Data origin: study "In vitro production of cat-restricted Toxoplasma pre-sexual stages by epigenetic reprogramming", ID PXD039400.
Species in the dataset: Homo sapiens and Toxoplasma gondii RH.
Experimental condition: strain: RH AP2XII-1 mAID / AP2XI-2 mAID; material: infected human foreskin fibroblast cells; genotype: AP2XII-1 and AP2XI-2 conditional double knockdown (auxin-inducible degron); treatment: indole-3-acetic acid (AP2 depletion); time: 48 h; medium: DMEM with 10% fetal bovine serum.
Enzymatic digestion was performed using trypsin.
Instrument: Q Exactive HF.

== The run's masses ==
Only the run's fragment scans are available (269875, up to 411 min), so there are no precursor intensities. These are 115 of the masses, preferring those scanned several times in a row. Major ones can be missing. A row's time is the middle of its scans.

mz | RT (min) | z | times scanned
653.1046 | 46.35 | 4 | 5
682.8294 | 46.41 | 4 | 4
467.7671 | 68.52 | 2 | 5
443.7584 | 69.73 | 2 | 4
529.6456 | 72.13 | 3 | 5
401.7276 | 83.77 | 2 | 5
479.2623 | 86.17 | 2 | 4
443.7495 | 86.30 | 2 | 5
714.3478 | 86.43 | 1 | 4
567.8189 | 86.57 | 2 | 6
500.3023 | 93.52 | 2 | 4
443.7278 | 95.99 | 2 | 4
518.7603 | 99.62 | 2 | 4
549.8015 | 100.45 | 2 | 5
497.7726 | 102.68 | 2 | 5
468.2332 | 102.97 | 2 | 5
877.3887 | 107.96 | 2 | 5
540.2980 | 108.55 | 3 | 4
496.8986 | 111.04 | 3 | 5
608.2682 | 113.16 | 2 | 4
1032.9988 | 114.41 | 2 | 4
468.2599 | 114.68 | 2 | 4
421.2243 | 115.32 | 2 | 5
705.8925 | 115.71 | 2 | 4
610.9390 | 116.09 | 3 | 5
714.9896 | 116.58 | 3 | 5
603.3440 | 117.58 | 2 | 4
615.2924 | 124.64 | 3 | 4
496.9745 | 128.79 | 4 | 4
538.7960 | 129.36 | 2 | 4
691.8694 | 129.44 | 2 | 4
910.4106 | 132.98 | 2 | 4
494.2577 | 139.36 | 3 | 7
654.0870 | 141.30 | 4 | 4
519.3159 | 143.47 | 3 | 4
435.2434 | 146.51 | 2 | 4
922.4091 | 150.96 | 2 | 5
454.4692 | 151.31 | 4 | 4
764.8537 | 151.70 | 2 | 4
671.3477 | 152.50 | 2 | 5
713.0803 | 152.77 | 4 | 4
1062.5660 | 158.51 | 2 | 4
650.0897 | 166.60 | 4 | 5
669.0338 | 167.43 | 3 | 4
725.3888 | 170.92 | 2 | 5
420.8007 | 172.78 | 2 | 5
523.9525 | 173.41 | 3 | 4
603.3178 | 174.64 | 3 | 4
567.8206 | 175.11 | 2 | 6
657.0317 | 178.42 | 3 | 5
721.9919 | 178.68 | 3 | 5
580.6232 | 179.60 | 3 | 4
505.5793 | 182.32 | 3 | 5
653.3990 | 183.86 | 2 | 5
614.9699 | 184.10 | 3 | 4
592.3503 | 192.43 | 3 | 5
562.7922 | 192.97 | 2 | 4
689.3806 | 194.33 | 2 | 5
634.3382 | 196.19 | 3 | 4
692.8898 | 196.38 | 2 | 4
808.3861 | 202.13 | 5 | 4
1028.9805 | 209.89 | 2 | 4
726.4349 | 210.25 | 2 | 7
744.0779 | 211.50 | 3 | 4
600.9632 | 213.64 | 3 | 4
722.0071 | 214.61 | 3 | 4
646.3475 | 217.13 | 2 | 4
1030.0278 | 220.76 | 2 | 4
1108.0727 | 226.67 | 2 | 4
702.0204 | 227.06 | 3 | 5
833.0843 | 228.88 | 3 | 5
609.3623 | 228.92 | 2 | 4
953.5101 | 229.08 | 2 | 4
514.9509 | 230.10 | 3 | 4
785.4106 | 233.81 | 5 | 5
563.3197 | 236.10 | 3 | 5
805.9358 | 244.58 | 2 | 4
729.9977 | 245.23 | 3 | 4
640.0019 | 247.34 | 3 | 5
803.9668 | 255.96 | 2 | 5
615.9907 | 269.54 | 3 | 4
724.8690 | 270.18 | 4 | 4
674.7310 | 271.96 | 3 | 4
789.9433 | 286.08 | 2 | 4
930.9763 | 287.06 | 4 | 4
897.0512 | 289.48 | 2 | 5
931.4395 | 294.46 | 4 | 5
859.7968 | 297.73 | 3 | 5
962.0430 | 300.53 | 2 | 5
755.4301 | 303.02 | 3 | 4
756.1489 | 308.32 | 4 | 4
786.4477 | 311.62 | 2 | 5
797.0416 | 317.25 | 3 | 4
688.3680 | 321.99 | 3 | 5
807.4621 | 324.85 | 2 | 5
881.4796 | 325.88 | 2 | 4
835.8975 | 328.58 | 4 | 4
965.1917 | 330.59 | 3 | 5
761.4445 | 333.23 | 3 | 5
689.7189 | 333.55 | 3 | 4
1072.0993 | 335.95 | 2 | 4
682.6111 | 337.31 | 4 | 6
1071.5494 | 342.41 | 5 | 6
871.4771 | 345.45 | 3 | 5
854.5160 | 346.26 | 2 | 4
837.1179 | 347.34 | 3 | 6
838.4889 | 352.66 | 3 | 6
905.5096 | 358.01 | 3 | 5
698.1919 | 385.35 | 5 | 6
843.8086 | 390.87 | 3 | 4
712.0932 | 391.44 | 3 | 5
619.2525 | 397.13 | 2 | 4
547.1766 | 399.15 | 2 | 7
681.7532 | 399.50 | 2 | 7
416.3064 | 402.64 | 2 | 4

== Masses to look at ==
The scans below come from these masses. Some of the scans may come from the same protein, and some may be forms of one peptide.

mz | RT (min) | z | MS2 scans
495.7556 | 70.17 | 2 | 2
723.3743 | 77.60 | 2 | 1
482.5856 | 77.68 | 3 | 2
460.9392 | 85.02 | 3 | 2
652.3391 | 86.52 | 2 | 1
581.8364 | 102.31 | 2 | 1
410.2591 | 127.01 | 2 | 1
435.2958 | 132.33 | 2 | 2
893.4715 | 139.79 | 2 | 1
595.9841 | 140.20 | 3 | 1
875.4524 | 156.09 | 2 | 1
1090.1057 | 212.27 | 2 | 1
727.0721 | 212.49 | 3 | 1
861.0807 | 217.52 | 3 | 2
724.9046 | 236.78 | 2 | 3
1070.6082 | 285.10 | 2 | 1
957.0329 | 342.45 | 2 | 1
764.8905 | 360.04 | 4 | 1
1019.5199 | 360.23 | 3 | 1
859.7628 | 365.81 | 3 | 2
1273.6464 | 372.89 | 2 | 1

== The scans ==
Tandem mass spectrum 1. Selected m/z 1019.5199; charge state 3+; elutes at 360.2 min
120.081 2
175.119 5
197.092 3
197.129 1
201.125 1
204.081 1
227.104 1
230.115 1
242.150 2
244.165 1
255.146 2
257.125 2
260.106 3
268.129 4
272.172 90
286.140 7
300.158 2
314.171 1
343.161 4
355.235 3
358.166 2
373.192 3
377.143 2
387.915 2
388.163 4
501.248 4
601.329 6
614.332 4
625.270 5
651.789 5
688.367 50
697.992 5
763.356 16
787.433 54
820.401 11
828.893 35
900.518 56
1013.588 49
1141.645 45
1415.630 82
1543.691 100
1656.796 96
Peptide call: [+42.0106]-ATAGQTDEGDRASLQLMQQLLVSTLDPR (99%)
Protein: HEAT repeat-containing protein (BN1205_012790, B9PYG8, Toxoplasma gondii)
Identified fragments:
| m/z | ion |
|---|---|
| 175.119 | y1 |
| 197.092 | b2-H2O |
| 201.125 | internal SL |
| 230.115 | internal QT |
| 242.150 | internal LQ |
| 255.146 | y2-NH3 |
| 257.125 | internal QQ |
| 260.106 | internal MQ |
| 268.129 | b3-H2O |
| 272.172 | y2 |
| 286.140 | b3 |
| 343.161 | b4 |
| 355.235 | internal LQL |
| 373.192 | internal QLM |
| 388.163 | internal MQQ |
| 501.248 | internal QLMQ |
| 601.329 | y5 |
| 651.789 | b13 2+ |
| 688.367 | y6 |
| 763.356 | b15-H2O 2+ |
| 787.433 | y7 |
| 828.893 | b16 2+ |
| 900.518 | y8 |
| 1013.588 | y9 |
| 1141.645 | y10 |
| 1415.630 | b14 |
| 1543.691 | b15 |
| 1656.796 | b16 |

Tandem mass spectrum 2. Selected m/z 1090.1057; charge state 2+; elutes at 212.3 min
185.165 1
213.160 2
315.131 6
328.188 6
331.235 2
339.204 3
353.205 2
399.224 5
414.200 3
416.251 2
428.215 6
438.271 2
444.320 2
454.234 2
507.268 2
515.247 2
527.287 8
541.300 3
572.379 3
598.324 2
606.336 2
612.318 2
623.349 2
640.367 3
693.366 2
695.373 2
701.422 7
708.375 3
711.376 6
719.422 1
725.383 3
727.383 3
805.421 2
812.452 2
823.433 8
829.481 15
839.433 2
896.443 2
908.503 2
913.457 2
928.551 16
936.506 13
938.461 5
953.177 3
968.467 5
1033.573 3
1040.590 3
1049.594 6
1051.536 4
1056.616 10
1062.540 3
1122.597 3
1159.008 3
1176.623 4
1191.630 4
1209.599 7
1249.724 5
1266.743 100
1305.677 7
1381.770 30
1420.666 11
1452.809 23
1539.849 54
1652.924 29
Peptide call: VLDAQLSADPLQVQEQLLAK (99%)
Protein: HEAT repeat-containing protein (BN1205_012790, B9PYG8, Toxoplasma gondii)
Identified fragments:
| m/z | ion |
|---|---|
| 185.165 | a2 |
| 213.160 | b2 |
| 315.131 | internal DAQ |
| 328.188 | b3 |
| 331.235 | y3 |
| 339.204 | internal PLQ |
| 399.224 | b4 |
| 428.215 | internal LDAQ |
| 438.271 | internal PLQV |
| 444.320 | y4 |
| 454.234 | internal DPLQ |
| 527.287 | b5 |
| 572.379 | y5 |
| 623.349 | b6-NH3 |
| 640.367 | b6 |
| 695.373 | internal PLQVQE |
| 701.422 | y6 |
| 812.452 | y7-NH3 |
| 829.481 | y7 |
| 896.443 | b9-NH3 |
| 913.457 | b9 |
| 928.551 | y8 |
| 1056.616 | y9 |
| 1249.724 | y11-NH3 |
| 1266.743 | y11 |
| 1381.770 | y12 |
| 1452.809 | y13 |
| 1539.849 | y14 |
| 1652.924 | y15 |

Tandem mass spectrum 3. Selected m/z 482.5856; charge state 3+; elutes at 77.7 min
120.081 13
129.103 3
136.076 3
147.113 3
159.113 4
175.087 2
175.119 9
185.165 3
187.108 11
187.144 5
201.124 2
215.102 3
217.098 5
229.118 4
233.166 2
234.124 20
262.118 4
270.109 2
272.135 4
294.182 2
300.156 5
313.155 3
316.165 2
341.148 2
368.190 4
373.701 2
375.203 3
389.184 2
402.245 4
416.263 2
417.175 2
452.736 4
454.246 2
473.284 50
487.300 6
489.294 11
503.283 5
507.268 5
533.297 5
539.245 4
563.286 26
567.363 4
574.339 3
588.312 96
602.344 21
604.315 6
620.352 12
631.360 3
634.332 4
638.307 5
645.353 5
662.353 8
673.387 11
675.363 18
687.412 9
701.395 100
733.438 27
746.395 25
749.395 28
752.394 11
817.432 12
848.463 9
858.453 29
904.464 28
Peptide call: DVVLDSAAADKWR (99%)
Protein: HEAT repeat-containing protein (BN1205_012790, B9PYG8, Toxoplasma gondii)
Identified fragments:
| m/z | ion |
|---|---|
| 175.119 | y1 |
| 187.108 | a2 |
| 215.102 | b2 |
| 373.701 | y6 2+ |
| 452.736 | y8 2+ |
| 489.294 | y3 |
| 604.315 | y4 |
| 675.363 | y5 |
| 746.395 | y6 |
| 817.432 | y7 |
| 904.464 | y8 |

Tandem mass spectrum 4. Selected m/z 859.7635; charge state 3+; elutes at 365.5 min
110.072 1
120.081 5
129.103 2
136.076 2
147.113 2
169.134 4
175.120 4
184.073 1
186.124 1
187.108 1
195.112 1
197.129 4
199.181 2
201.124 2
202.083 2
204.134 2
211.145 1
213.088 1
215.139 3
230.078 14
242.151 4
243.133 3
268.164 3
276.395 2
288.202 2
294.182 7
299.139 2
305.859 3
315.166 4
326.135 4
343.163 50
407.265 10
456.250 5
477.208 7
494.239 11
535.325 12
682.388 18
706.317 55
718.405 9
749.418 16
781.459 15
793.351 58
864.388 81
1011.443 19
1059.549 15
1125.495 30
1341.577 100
Peptide call: NDILPPVIQFVSENFASPDW[+31.9898]TR (85%)
Protein: HEAT repeat-containing protein (BN1205_012790, B9PYG8, Toxoplasma gondii)
Identified fragments:
| m/z | ion |
|---|---|
| 120.081 | immonium F |
| 169.134 | internal PV-CO |
| 175.120 | y1 |
| 187.108 | internal VS |
| 195.112 | internal PP |
| 197.129 | internal PV |
| 202.083 | a2 |
| 211.145 | internal LP |
| 213.088 | internal PD |
| 230.078 | b2 |
| 242.151 | internal IQ |
| 294.182 | internal PPV |
| 315.166 | a3 |
| 326.135 | b3-NH3 |
| 343.163 | b3 |
| 407.265 | internal LPPV |
| 456.250 | b4 |
| 477.208 | y3-NH3 |
| 494.239 | y3 |
| 535.325 | internal PPVIQ |
| 706.317 | y5 |
| 749.418 | b7 |
| 793.351 | y6 |
| 864.388 | y7 |
| 1125.495 | y9 |
| 1341.577 | y11 |

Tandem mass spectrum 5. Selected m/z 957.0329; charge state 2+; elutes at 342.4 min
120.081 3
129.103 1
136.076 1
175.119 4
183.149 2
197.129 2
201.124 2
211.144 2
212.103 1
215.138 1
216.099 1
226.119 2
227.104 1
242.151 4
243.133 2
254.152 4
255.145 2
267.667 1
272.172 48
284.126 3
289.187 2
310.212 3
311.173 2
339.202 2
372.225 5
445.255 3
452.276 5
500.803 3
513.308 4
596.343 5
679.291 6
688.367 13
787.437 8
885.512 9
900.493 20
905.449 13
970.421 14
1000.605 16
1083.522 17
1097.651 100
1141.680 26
Against scan 1, this peptide measures about 1143.49 Da lighter. The peaks in common include scan 1's y1, y2, y6 and y7. Shifted by that mass: that scan's b16 to 513.308 (b5 here).
Peptide call: ASLQLMQQLLVSTLDPR (90%)
Protein: HEAT repeat-containing protein (BN1205_012790, B9PYG8, Toxoplasma gondii)
Identified fragments:
| m/z | ion |
|---|---|
| 175.119 | y1 |
| 254.152 | b3-H2O |
| 255.145 | y2-NH3 |
| 272.172 | y2 |
| 513.308 | b5 |
| 688.367 | y6 |
| 787.437 | y7 |
| 1141.680 | y10 |

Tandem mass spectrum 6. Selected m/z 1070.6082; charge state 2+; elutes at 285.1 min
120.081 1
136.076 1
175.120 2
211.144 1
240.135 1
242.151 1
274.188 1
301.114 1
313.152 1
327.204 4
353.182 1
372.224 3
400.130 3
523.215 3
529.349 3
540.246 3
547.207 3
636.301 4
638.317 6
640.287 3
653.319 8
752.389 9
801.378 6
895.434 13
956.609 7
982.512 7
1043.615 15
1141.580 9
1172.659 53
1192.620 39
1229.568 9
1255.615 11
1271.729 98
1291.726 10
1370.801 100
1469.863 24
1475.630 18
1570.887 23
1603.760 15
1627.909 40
Peptide call: LVNADGTVVVESNSLLAAIVR (99%)
Protein: HEAT repeat-containing protein (BN1205_012790, B9PYG8, Toxoplasma gondii)
Identified fragments:
| m/z | ion |
|---|---|
| 175.120 | y1 |
| 274.188 | y2 |
| 301.114 | internal NAD |
| 327.204 | b3 |
| 529.349 | y5 |
| 653.319 | b7-H2O |
| 752.389 | b8-H2O |
| 1043.615 | y10 |
| 1172.659 | y11 |
| 1271.729 | y12 |
| 1370.801 | y13 |
| 1469.863 | y14 |
| 1570.887 | y15 |
| 1627.909 | y16 |

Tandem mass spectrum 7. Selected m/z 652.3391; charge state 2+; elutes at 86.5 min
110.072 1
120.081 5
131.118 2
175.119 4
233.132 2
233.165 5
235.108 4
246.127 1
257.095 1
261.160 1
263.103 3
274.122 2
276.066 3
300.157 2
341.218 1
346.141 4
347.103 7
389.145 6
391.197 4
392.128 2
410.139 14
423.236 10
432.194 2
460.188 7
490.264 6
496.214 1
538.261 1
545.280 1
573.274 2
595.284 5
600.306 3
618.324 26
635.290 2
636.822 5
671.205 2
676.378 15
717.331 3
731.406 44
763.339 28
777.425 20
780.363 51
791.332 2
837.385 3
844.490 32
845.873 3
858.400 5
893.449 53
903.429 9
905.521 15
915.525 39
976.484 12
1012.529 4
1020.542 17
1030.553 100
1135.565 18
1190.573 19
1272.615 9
Peptide call: LC[+57.0215]DALIQVSER (99%)
Protein: HEAT repeat-containing protein (BN1205_012790, B9PYG8, Toxoplasma gondii)
Identified fragments:
| m/z | ion |
|---|---|
| 175.119 | y1 |
| 246.127 | a2 |
| 274.122 | b2 |
| 276.066 | internal C[+57.0215]D |
| 300.157 | internal DAL |
| 341.218 | internal IQV |
| 347.103 | internal C[+57.0215]DA |
| 389.145 | b3 |
| 391.197 | y3 |
| 432.194 | a4 |
| 460.188 | b4 |
| 490.264 | y4 |
| 545.280 | a5 |
| 573.274 | b5 |
| 600.306 | y5-H2O |
| 618.324 | y5 |
| 731.406 | y6 |
| 844.490 | y7 |
| 915.525 | y8 |
| 1012.529 | y9-H2O |
| 1030.553 | y9 |
| 1190.573 | y10 |
Likely also present: DFM[+15.9949]IQGGDFTR [z=2] - b2 263.103, b3 410.139, y3 423.236, y4 538.261, y5 595.284, y7 780.363, y8 893.449

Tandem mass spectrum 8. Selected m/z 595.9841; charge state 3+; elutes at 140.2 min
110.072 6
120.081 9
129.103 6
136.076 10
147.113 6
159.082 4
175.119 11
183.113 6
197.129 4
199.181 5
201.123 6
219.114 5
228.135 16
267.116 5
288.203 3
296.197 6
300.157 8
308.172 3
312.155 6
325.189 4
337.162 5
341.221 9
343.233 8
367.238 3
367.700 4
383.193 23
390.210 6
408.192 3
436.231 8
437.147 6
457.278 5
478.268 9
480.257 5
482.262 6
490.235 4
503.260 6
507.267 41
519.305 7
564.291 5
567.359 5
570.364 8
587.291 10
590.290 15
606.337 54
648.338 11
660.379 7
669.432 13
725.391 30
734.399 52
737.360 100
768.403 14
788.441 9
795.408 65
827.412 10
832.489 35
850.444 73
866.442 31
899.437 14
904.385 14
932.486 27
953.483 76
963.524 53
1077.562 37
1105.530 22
Peptide call: VAHQAVQVSAFEC[+57.0215]LVK (99%)
Protein: HEAT repeat-containing protein (BN1205_012790, B9PYG8, Toxoplasma gondii)
Identified fragments:
| m/z | ion |
|---|---|
| 110.072 | immonium H |
| 120.081 | immonium F |
| 129.103 | y1-H2O |
| 147.113 | y1 |
| 308.172 | b3 |
| 337.162 | internal AHQ |
| 367.700 | b7 2+ |
| 436.231 | b4 |
| 437.147 | internal FEC[+57.0215] |
| 490.235 | b5-NH3 |
| 507.267 | b5 |
| 606.337 | b6 |
| 648.338 | y5 |
| 734.399 | b7 |
| 795.408 | y6 |
| 866.442 | y7 |
| 953.483 | y8 |

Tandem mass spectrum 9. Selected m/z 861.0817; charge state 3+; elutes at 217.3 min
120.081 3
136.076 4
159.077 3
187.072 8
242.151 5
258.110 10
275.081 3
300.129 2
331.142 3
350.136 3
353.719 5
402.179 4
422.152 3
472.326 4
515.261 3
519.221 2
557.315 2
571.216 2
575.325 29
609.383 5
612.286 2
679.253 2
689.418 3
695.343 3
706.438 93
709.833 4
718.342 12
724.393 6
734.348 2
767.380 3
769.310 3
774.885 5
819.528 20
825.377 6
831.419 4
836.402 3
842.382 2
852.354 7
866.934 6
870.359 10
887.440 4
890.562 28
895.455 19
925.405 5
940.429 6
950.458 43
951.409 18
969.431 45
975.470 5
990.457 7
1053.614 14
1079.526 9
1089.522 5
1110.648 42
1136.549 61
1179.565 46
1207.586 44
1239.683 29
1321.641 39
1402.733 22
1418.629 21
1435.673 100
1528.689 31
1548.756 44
Peptide call: DAAFNC[+57.0215]LGALINNAGESC[+57.0215]KPSMLK (99%)
Protein: HEAT repeat-containing protein (BN1205_012790, B9PYG8, Toxoplasma gondii)
Identified fragments:
| m/z | ion |
|---|---|
| 120.081 | immonium F |
| 159.077 | a2 |
| 187.072 | b2 |
| 242.151 | internal LGA |
| 258.110 | b3 |
| 275.081 | internal NC[+57.0215] |
| 300.129 | internal NNA |
| 331.142 | internal C[+57.0215]LG |
| 422.152 | internal FNC[+57.0215] |
| 519.221 | b5 |
| 557.315 | y5-H2O |
| 575.325 | y5 |
| 679.253 | b6 |
| 709.833 | y13-NH3 2+ |
| 718.342 | y13 2+ |
| 774.885 | y14 2+ |
| 831.419 | y15 2+ |
| 895.455 | y17 2+ |
| 1079.526 | y9 |
| 1136.549 | y10 |
| 1207.586 | y11 |
| 1321.641 | y12 |
| 1435.673 | y13 |
| 1548.756 | y14 |

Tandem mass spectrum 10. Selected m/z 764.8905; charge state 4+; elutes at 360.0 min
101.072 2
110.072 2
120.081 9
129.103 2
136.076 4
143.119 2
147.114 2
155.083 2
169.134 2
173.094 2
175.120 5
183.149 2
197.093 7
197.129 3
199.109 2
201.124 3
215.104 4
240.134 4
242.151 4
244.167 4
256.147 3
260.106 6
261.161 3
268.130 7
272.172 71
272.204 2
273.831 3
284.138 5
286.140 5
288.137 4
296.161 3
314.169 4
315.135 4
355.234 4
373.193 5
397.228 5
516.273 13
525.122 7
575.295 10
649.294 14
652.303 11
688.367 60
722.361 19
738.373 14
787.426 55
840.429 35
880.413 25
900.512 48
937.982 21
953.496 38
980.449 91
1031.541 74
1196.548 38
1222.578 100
Same neutral mass as scan 1, at another charge and at about the same time. Recurring here: scan 1's b3, y1, y2, y6, y7 and y8.
Peptide call: [+42.0106]-ATAGQTDEGDRASLQLMQQLLVSTLDPR (90%)
Protein: HEAT repeat-containing protein (BN1205_012790, B9PYG8, Toxoplasma gondii)
Identified fragments:
| m/z | ion |
|---|---|
| 101.072 | immonium Q |
| 175.120 | y1 |
| 197.093 | b2-H2O |
| 215.104 | b2 |
| 268.130 | b3-H2O |
| 272.172 | y2 |
| 286.140 | b3 |
| 355.234 | internal LQL |
| 373.193 | internal QLM |
| 688.367 | y6 |
| 787.426 | y7 |
| 900.512 | y8 |

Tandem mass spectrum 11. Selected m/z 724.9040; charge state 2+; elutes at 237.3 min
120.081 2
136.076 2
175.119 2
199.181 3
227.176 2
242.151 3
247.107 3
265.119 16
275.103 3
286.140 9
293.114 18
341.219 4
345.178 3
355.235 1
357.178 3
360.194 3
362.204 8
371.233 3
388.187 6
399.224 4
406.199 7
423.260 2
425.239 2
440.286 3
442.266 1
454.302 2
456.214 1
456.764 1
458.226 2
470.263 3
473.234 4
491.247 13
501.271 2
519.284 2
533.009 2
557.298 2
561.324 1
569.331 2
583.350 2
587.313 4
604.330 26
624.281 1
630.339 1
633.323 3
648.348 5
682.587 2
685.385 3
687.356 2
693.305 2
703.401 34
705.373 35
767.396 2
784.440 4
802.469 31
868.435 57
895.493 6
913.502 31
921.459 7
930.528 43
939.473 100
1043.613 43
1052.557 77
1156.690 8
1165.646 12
Peptide call: EYIIQVVLENTK (99%)
Protein: HEAT repeat-containing protein (BN1205_012790, B9PYG8, Toxoplasma gondii)
Identified fragments:
| m/z | ion |
|---|---|
| 136.076 | immonium Y |
| 199.181 | internal II-CO |
| 227.176 | internal II |
| 242.151 | internal IQ |
| 265.119 | a2 |
| 275.103 | b2-H2O |
| 293.114 | b2 |
| 341.219 | internal IQV |
| 345.178 | y3-NH3 |
| 355.235 | internal IIQ |
| 357.178 | internal LEN |
| 362.204 | y3 |
| 388.187 | b3-H2O |
| 406.199 | b3 |
| 440.286 | internal IQVV |
| 454.302 | internal IIQV |
| 456.764 | y8-H2O 2+ |
| 458.226 | internal LENT |
| 473.234 | y4-H2O |
| 491.247 | y4 |
| 501.271 | b4-H2O |
| 519.284 | b4 |
| 604.330 | y5 |
| 685.385 | y6-H2O |
| 703.401 | y6 |
| 802.469 | y7 |
| 913.502 | y8-NH3 |
| 930.528 | y8 |
| 1043.613 | y9 |
| 1156.690 | y10 |

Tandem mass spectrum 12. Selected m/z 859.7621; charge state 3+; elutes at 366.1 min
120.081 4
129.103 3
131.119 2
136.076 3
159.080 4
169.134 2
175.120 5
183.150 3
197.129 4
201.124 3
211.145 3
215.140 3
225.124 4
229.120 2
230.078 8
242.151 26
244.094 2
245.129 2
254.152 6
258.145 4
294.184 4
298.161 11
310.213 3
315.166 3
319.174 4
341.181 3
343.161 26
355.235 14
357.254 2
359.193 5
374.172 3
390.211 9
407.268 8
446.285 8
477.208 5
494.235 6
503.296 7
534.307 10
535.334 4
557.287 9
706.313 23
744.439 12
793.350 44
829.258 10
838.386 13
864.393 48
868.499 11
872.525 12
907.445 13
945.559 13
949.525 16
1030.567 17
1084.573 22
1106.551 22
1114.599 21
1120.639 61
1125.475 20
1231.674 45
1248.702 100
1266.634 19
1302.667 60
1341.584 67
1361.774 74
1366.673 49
Peptide call: NDILPPVIQFVSENFASPDW[+31.9898]TR (40%)
Protein: HEAT repeat-containing protein (BN1205_012790, B9PYG8, Toxoplasma gondii), if the peptide is right
Identified fragments:
| m/z | ion |
|---|---|
| 120.081 | immonium F |
| 175.120 | y1 |
| 230.078 | b2 |
| 294.184 | internal PPV |
| 310.213 | internal PVI |
| 315.166 | a3 |
| 343.161 | b3 |
| 407.268 | internal LPPV |
| 477.208 | y3-NH3 |
| 494.235 | y3 |
| 706.313 | y5 |
| 793.350 | y6 |
| 864.393 | y7 |
| 1125.475 | y9 |
| 1341.584 | y11 |

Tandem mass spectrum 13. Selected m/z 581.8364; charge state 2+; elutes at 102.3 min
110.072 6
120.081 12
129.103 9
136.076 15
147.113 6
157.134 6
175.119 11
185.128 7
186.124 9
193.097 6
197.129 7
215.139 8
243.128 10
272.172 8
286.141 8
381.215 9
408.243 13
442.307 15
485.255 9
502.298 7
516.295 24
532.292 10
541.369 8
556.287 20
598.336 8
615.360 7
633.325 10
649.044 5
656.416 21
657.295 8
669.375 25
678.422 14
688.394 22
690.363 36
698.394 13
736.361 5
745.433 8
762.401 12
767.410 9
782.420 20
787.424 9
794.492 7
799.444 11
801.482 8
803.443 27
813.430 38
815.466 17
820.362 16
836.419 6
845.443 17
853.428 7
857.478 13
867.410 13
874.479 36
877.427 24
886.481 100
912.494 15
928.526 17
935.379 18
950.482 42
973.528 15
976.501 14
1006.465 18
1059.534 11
Peptide call: ALYHALIFSK (99%)
Protein: HEAT repeat-containing protein (BN1205_012790, B9PYG8, Toxoplasma gondii)
Identified fragments:
| m/z | ion |
|---|---|
| 110.072 | immonium H |
| 120.081 | immonium F |
| 129.103 | y1-H2O |
| 136.076 | immonium Y |
| 147.113 | y1 |
| 157.134 | a2 |
| 185.128 | b2 |
| 381.215 | y3 |
| 408.243 | y7 2+ |
| 485.255 | b4 |
| 556.287 | b5 |
| 669.375 | b6 |
| 678.422 | y6 |

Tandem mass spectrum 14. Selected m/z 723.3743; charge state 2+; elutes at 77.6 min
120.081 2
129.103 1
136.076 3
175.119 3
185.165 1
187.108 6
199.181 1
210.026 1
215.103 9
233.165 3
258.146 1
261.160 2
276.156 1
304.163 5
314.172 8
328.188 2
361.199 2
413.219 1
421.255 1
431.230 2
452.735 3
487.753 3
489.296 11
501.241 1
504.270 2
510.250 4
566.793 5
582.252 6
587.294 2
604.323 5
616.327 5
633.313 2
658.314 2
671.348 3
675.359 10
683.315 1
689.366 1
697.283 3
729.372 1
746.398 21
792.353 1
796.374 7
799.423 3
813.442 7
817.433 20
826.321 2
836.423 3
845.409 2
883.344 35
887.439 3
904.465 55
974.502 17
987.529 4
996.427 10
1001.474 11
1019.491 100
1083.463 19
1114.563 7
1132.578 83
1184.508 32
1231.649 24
Same neutral mass as scan 3, in a different charge state and at about the same time. Shared peaks include scan 3's y1, y3, y4, y5, y6, y7, y8 and y8 2+.
Peptide call: DVVLDSAAADKWR (99%)
Protein: HEAT repeat-containing protein (BN1205_012790, B9PYG8, Toxoplasma gondii)
Identified fragments:
| m/z | ion |
|---|---|
| 175.119 | y1 |
| 187.108 | a2 |
| 215.103 | b2 |
| 314.172 | b3 |
| 328.188 | internal VLD |
| 361.199 | y2 |
| 452.735 | y8 2+ |
| 489.296 | y3 |
| 501.241 | y9-H2O 2+ |
| 510.250 | y9 2+ |
| 566.793 | y10 2+ |
| 587.294 | y4-NH3 |
| 604.323 | y4 |
| 616.327 | y11 2+ |
| 675.359 | y5 |
| 729.372 | y6-NH3 |
| 746.398 | y6 |
| 799.423 | y7-H2O |
| 817.433 | y7 |
| 887.439 | y8-NH3 |
| 904.465 | y8 |
| 1001.474 | y9-H2O |
| 1019.491 | y9 |
| 1114.563 | y10-H2O |
| 1132.578 | y10 |
| 1231.649 | y11 |
Likely also present: IFTSIGEDYDER [z=2] - b2 261.160, y2 304.163, y4 582.252, y5 697.283, y6 826.321, y7 883.344, y8 996.427, y9 1083.463, y10 1184.508

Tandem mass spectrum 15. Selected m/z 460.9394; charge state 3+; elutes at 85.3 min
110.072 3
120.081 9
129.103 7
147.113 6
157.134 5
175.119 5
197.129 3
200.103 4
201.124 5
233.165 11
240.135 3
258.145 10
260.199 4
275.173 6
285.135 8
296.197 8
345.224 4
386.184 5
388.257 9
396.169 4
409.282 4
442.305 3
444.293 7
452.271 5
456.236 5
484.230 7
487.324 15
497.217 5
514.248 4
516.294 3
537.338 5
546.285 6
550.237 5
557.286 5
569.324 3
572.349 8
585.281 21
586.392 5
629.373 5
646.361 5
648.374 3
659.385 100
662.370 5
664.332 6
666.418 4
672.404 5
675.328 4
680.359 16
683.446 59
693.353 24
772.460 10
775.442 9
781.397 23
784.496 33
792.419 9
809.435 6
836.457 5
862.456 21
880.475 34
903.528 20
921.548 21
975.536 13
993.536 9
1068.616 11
Peptide call: IAQFHTPVVLQK (99%)
Protein: HEAT repeat-containing protein (BN1205_012790, B9PYG8, Toxoplasma gondii)
Identified fragments:
| m/z | ion |
|---|---|
| 110.072 | immonium H |
| 120.081 | immonium F |
| 129.103 | y1-H2O |
| 147.113 | y1 |
| 157.134 | a2 |
| 258.145 | y2-NH3 |
| 275.173 | y2 |
| 296.197 | internal PVV |
| 386.184 | internal FHT |
| 388.257 | y3 |
| 409.282 | internal PVVL |
| 452.271 | y8-H2O 2+ |
| 484.230 | internal AQFH |
| 487.324 | y4 |
| 537.338 | internal PVVLQ |
| 586.392 | y5 |
| 666.418 | y6-NH3 |
| 680.359 | b6-H2O |
| 683.446 | y6 |
| 784.496 | y7 |
| 903.528 | y8-H2O |
| 921.548 | y8 |
| 975.536 | b9-H2O |
| 993.536 | b9 |
| 1068.616 | y9 |

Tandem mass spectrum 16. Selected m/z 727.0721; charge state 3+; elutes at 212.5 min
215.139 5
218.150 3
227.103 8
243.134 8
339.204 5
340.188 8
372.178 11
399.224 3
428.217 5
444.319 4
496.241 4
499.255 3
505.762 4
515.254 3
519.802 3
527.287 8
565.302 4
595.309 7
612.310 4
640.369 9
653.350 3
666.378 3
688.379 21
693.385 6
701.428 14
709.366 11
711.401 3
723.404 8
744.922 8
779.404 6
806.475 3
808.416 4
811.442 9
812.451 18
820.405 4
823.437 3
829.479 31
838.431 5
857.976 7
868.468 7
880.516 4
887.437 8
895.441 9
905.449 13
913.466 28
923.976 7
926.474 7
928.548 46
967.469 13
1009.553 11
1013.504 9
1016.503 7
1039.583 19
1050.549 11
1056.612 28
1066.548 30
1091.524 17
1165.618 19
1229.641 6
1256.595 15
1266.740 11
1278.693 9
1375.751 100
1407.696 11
Same neutral mass as scan 2, at another charge and at about the same time. Shared peaks include that scan's b6, b9, y4, y6, y7, y8, y9 and y11.
Peptide call: VLDAQLSADPLQVQEQLLAK (99%)
Protein: HEAT repeat-containing protein (BN1205_012790, B9PYG8, Toxoplasma gondii)
Identified fragments:
| m/z | ion |
|---|---|
| 218.150 | y2 |
| 339.204 | internal PLQ |
| 399.224 | b4 |
| 428.217 | internal LDAQ |
| 444.319 | y4 |
| 499.255 | internal QEQL |
| 519.802 | y9-H2O 2+ |
| 527.287 | b5 |
| 640.369 | b6 |
| 701.428 | y6 |
| 812.451 | y7-NH3 |
| 829.479 | y7 |
| 913.466 | b9 |
| 928.548 | y8 |
| 1039.583 | y9-NH3 |
| 1056.612 | y9 |
| 1266.740 | y11 |

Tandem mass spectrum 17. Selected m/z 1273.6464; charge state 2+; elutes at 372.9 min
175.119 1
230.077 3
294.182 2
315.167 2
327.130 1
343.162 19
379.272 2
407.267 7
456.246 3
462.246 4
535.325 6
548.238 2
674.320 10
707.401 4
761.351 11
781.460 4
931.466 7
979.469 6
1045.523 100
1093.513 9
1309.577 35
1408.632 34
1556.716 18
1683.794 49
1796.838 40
Peptide call: NDILPPVIQFVSENFASPDWTR via the M+1 peak (99%)
Protein: HEAT repeat-containing protein (BN1205_012790, B9PYG8, Toxoplasma gondii)
Identified fragments:
| m/z | ion |
|---|---|
| 175.119 | y1 |
| 230.077 | b2 |
| 294.182 | internal PPV |
| 315.167 | a3 |
| 343.162 | b3 |
| 407.267 | internal LPPV |
| 456.246 | b4 |
| 462.246 | y3 |
| 535.325 | internal PPVIQ |
| 674.320 | y5 |
| 761.351 | y6 |
| 979.469 | y8 |
| 1045.523 | y18 2+ |
| 1093.513 | y9 |
| 1309.577 | y11 |
| 1408.632 | y12 |
| 1683.794 | y14 |
| 1796.838 | y15 |

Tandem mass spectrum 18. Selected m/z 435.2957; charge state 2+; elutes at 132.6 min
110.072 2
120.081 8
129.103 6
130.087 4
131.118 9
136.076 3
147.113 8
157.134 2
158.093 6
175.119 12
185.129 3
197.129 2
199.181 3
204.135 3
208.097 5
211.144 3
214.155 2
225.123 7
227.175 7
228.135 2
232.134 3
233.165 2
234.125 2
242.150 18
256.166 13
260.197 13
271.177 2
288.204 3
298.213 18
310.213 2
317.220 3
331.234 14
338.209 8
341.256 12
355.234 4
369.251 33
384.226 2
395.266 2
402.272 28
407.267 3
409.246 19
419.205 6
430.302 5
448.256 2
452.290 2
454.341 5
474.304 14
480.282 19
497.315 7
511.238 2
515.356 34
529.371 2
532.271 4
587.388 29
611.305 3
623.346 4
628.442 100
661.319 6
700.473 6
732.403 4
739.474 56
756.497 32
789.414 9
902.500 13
Peptide call: LQLLAAIK (99%)
Protein: HEAT repeat-containing protein (BN1205_012790, B9PYG8, Toxoplasma gondii)
Identified fragments:
| m/z | ion |
|---|---|
| 129.103 | y1-H2O |
| 130.087 | y1-NH3 |
| 147.113 | y1 |
| 157.134 | internal LA-CO |
| 185.129 | internal LA |
| 199.181 | internal LL-CO |
| 214.155 | a2 |
| 225.123 | b2-NH3 |
| 227.175 | internal LL |
| 242.150 | b2 |
| 256.166 | internal LAA |
| 260.197 | y2 |
| 298.213 | internal LLA |
| 331.234 | y3 |
| 338.209 | b3-NH3 |
| 355.234 | b3 |
| 369.251 | internal LLAA |
| 402.272 | y4 |
| 515.356 | y5 |
| 628.442 | y6 |
| 739.474 | y7-NH3 |
| 756.497 | y7 |

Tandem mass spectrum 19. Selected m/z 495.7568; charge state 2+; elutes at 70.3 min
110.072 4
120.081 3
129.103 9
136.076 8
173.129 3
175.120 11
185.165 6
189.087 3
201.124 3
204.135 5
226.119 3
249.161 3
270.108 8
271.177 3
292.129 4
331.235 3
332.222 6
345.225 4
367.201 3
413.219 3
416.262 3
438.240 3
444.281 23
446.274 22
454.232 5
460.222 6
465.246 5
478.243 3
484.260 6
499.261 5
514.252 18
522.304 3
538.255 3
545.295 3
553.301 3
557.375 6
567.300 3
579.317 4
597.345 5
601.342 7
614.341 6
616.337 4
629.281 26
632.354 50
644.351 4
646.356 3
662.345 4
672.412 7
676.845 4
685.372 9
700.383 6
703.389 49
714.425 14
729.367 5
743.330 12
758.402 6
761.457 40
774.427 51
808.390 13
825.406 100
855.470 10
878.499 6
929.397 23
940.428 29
Peptide call: DTAAWTLGR (99%)
Protein: HEAT repeat-containing protein (BN1205_012790, B9PYG8, Toxoplasma gondii)
Identified fragments:
| m/z | ion |
|---|---|
| 175.120 | y1 |
| 189.087 | a2 |
| 270.108 | b3-H2O |
| 345.225 | y3 |
| 438.240 | y8 2+ |
| 446.274 | y4 |
| 614.341 | y5-H2O |
| 632.354 | y5 |
| 685.372 | y6-H2O |
| 703.389 | y6 |
| 774.427 | y7 |

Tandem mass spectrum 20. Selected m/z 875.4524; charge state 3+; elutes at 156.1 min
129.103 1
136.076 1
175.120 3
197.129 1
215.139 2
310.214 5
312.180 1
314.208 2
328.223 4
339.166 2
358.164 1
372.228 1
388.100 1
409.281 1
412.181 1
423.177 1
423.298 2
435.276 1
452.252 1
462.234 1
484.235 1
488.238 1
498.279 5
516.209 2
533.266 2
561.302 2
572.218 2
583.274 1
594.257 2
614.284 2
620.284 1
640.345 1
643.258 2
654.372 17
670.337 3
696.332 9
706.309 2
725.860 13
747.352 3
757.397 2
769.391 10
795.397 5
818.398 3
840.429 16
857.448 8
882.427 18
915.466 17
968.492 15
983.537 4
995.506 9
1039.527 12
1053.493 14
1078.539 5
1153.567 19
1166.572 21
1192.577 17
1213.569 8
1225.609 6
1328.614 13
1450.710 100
Peptide call: LLTLVTEATMTPEANAQADGVSVHR (90%)
Protein: HEAT repeat-containing protein (BN1205_012790, B9PYG8, Toxoplasma gondii)
Identified fragments:
| m/z | ion |
|---|---|
| 175.120 | y1 |
| 197.129 | internal LT-H2O |
| 215.139 | internal LT |
| 310.214 | b3-H2O |
| 312.180 | y2 |
| 314.208 | internal TLV |
| 328.223 | b3 |
| 412.181 | internal PEAN |
| 423.298 | b4-H2O |
| 498.279 | y4 |
| 654.372 | y6 |
| 725.860 | y14 2+ |
| 769.391 | y7 |
| 840.429 | y8 |
| 968.492 | y9 |
| 1039.527 | y10 |
| 1153.567 | y11 |
| 1225.609 | b24 2+ |
| 1450.710 | y14 |

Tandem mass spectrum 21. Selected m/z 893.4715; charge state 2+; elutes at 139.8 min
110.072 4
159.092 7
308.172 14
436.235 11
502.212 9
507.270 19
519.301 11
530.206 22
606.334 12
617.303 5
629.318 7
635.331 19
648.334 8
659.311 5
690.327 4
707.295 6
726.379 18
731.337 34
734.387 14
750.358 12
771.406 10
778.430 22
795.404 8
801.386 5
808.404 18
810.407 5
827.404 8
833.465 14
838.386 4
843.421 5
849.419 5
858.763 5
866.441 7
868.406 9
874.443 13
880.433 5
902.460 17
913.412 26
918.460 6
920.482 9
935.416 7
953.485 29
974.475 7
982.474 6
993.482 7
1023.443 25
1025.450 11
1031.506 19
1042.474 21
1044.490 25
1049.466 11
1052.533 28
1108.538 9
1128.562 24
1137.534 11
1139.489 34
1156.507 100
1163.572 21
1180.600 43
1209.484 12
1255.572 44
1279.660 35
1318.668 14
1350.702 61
Same neutral mass as scan 8, in a different charge state and at about the same time. The peaks in common include that scan's b4, b5, b6, b7, y5, y6, y7 and y8.
Peptide call: VAHQAVQVSAFEC[+57.0215]LVK (99%)
Protein: HEAT repeat-containing protein (BN1205_012790, B9PYG8, Toxoplasma gondii)
Identified fragments:
| m/z | ion |
|---|---|
| 110.072 | immonium H |
| 308.172 | b3 |
| 436.235 | b4 |
| 507.270 | b5 |
| 519.301 | y4 |
| 606.334 | b6 |
| 648.334 | y5 |
| 734.387 | b7 |
| 795.404 | y6 |
| 808.404 | y14 2+ |
| 833.465 | b8 |
| 849.419 | y7-NH3 |
| 866.441 | y7 |
| 920.482 | b9 |
| 953.485 | y8 |
| 1052.533 | y9 |
| 1163.572 | y10-NH3 |
| 1180.600 | y10 |
| 1279.660 | y11 |
| 1350.702 | y12 |

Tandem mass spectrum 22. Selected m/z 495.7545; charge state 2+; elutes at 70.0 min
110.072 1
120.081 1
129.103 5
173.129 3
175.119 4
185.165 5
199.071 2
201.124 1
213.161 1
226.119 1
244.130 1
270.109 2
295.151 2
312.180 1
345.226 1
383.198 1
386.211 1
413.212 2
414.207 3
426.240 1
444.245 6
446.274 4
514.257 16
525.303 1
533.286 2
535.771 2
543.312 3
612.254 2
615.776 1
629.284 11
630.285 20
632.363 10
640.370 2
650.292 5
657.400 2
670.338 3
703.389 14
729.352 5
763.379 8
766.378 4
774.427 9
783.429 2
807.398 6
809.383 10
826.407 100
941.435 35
Same precursor as scan 19 and at about the same time. Recurring here: scan 19's y1, y3, y4, y5, y6 and y7.
Peptide call: DTAAWTLGR (90%)
Protein: HEAT repeat-containing protein (BN1205_012790, B9PYG8, Toxoplasma gondii)
Identified fragments:
| m/z | ion |
|---|---|
| 175.119 | y1 |
| 199.071 | b2-H2O |
| 270.109 | b3-H2O |
| 345.226 | y3 |
| 446.274 | y4 |
| 632.363 | y5 |
| 703.389 | y6 |
| 774.427 | y7 |

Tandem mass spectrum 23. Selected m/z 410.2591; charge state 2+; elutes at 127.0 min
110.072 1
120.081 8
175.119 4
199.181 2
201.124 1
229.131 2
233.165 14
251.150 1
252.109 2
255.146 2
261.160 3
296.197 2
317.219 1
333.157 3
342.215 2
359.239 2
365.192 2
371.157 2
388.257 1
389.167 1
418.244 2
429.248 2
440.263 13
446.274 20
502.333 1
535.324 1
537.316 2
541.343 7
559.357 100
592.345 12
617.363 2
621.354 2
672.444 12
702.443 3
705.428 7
Peptide call: FILSLAR (50%) / FLISLAR (50%)
Protein: HEAT repeat-containing protein (BN1205_012790, B9PYG8, Toxoplasma gondii)
Identified fragments for the first candidate:
| m/z | ion |
|---|---|
| 120.081 | immonium F |
| 175.119 | y1 |
| 201.124 | internal LS |
| 229.131 | y2-NH3 |
| 233.165 | a2 |
| 261.160 | b2 |
| 342.215 | y3-NH3 |
| 359.239 | y3 |
| 429.248 | y4-NH3 |
| 446.274 | y4 |
| 541.343 | y5-H2O |
| 559.357 | y5 |
| 672.444 | y6 |
Likely also present: ILGFAGIK [z=2] - y3 317.219, y4 388.257, y5 535.324, y6 592.345, y7 705.428

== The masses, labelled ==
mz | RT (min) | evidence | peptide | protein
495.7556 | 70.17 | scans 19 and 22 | DTAAWTLGR | HEAT repeat-containing protein (B9PYG8)
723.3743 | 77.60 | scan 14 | DVVLDSAAADKWR | HEAT repeat-containing protein (B9PYG8)
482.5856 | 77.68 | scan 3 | DVVLDSAAADKWR | HEAT repeat-containing protein (B9PYG8)
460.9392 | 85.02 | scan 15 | IAQFHTPVVLQK | HEAT repeat-containing protein (B9PYG8)
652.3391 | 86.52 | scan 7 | LC[+57.0215]DALIQVSER | HEAT repeat-containing protein (B9PYG8)
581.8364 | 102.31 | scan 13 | ALYHALIFSK | HEAT repeat-containing protein (B9PYG8)
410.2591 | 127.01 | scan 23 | FILSLAR (I or L uncertain) | HEAT repeat-containing protein (B9PYG8)
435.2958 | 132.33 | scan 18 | LQLLAAIK | HEAT repeat-containing protein (B9PYG8)
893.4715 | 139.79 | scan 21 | VAHQAVQVSAFEC[+57.0215]LVK | HEAT repeat-containing protein (B9PYG8)
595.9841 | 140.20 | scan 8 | VAHQAVQVSAFEC[+57.0215]LVK | HEAT repeat-containing protein (B9PYG8)
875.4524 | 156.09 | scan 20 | LLTLVTEATMTPEANAQADGVSVHR | HEAT repeat-containing protein (B9PYG8)
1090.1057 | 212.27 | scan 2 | VLDAQLSADPLQVQEQLLAK | HEAT repeat-containing protein (B9PYG8)
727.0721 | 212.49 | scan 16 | VLDAQLSADPLQVQEQLLAK | HEAT repeat-containing protein (B9PYG8)
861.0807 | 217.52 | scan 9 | DAAFNC[+57.0215]LGALINNAGESC[+57.0215]KPSMLK | HEAT repeat-containing protein (B9PYG8)
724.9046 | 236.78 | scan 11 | EYIIQVVLENTK | HEAT repeat-containing protein (B9PYG8)
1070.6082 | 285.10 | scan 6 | LVNADGTVVVESNSLLAAIVR | HEAT repeat-containing protein (B9PYG8)
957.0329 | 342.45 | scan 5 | ASLQLMQQLLVSTLDPR | HEAT repeat-containing protein (B9PYG8)
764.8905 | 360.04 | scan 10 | [+42.0106]-ATAGQTDEGDRASLQLMQQLLVSTLDPR | HEAT repeat-containing protein (B9PYG8)
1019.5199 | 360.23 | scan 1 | [+42.0106]-ATAGQTDEGDRASLQLMQQLLVSTLDPR | HEAT repeat-containing protein (B9PYG8)
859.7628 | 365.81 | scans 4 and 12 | NDILPPVIQFVSENFASPDW[+31.9898]TR | HEAT repeat-containing protein (B9PYG8)
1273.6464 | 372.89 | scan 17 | NDILPPVIQFVSENFASPDWTR via the M+1 peak | HEAT repeat-containing protein (B9PYG8)

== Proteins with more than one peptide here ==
- Scans 1, 2, 3, 4, 5, 6, 7, 8, 9, 10, 11, 13, 14, 15, 16, 17, 18, 19, 20, 21, 22 and 23: 16 peptides of HEAT repeat-containing protein (BN1205_012790, B9PYG8, Toxoplasma gondii). These scans cover residues 2-29, 51-77, 92-104, 116-123, 157-181, 244-253, 263-290, 413-434, 478-519, 562-572 and 582-605 of its 971 residues. Scan 12 may belong here too.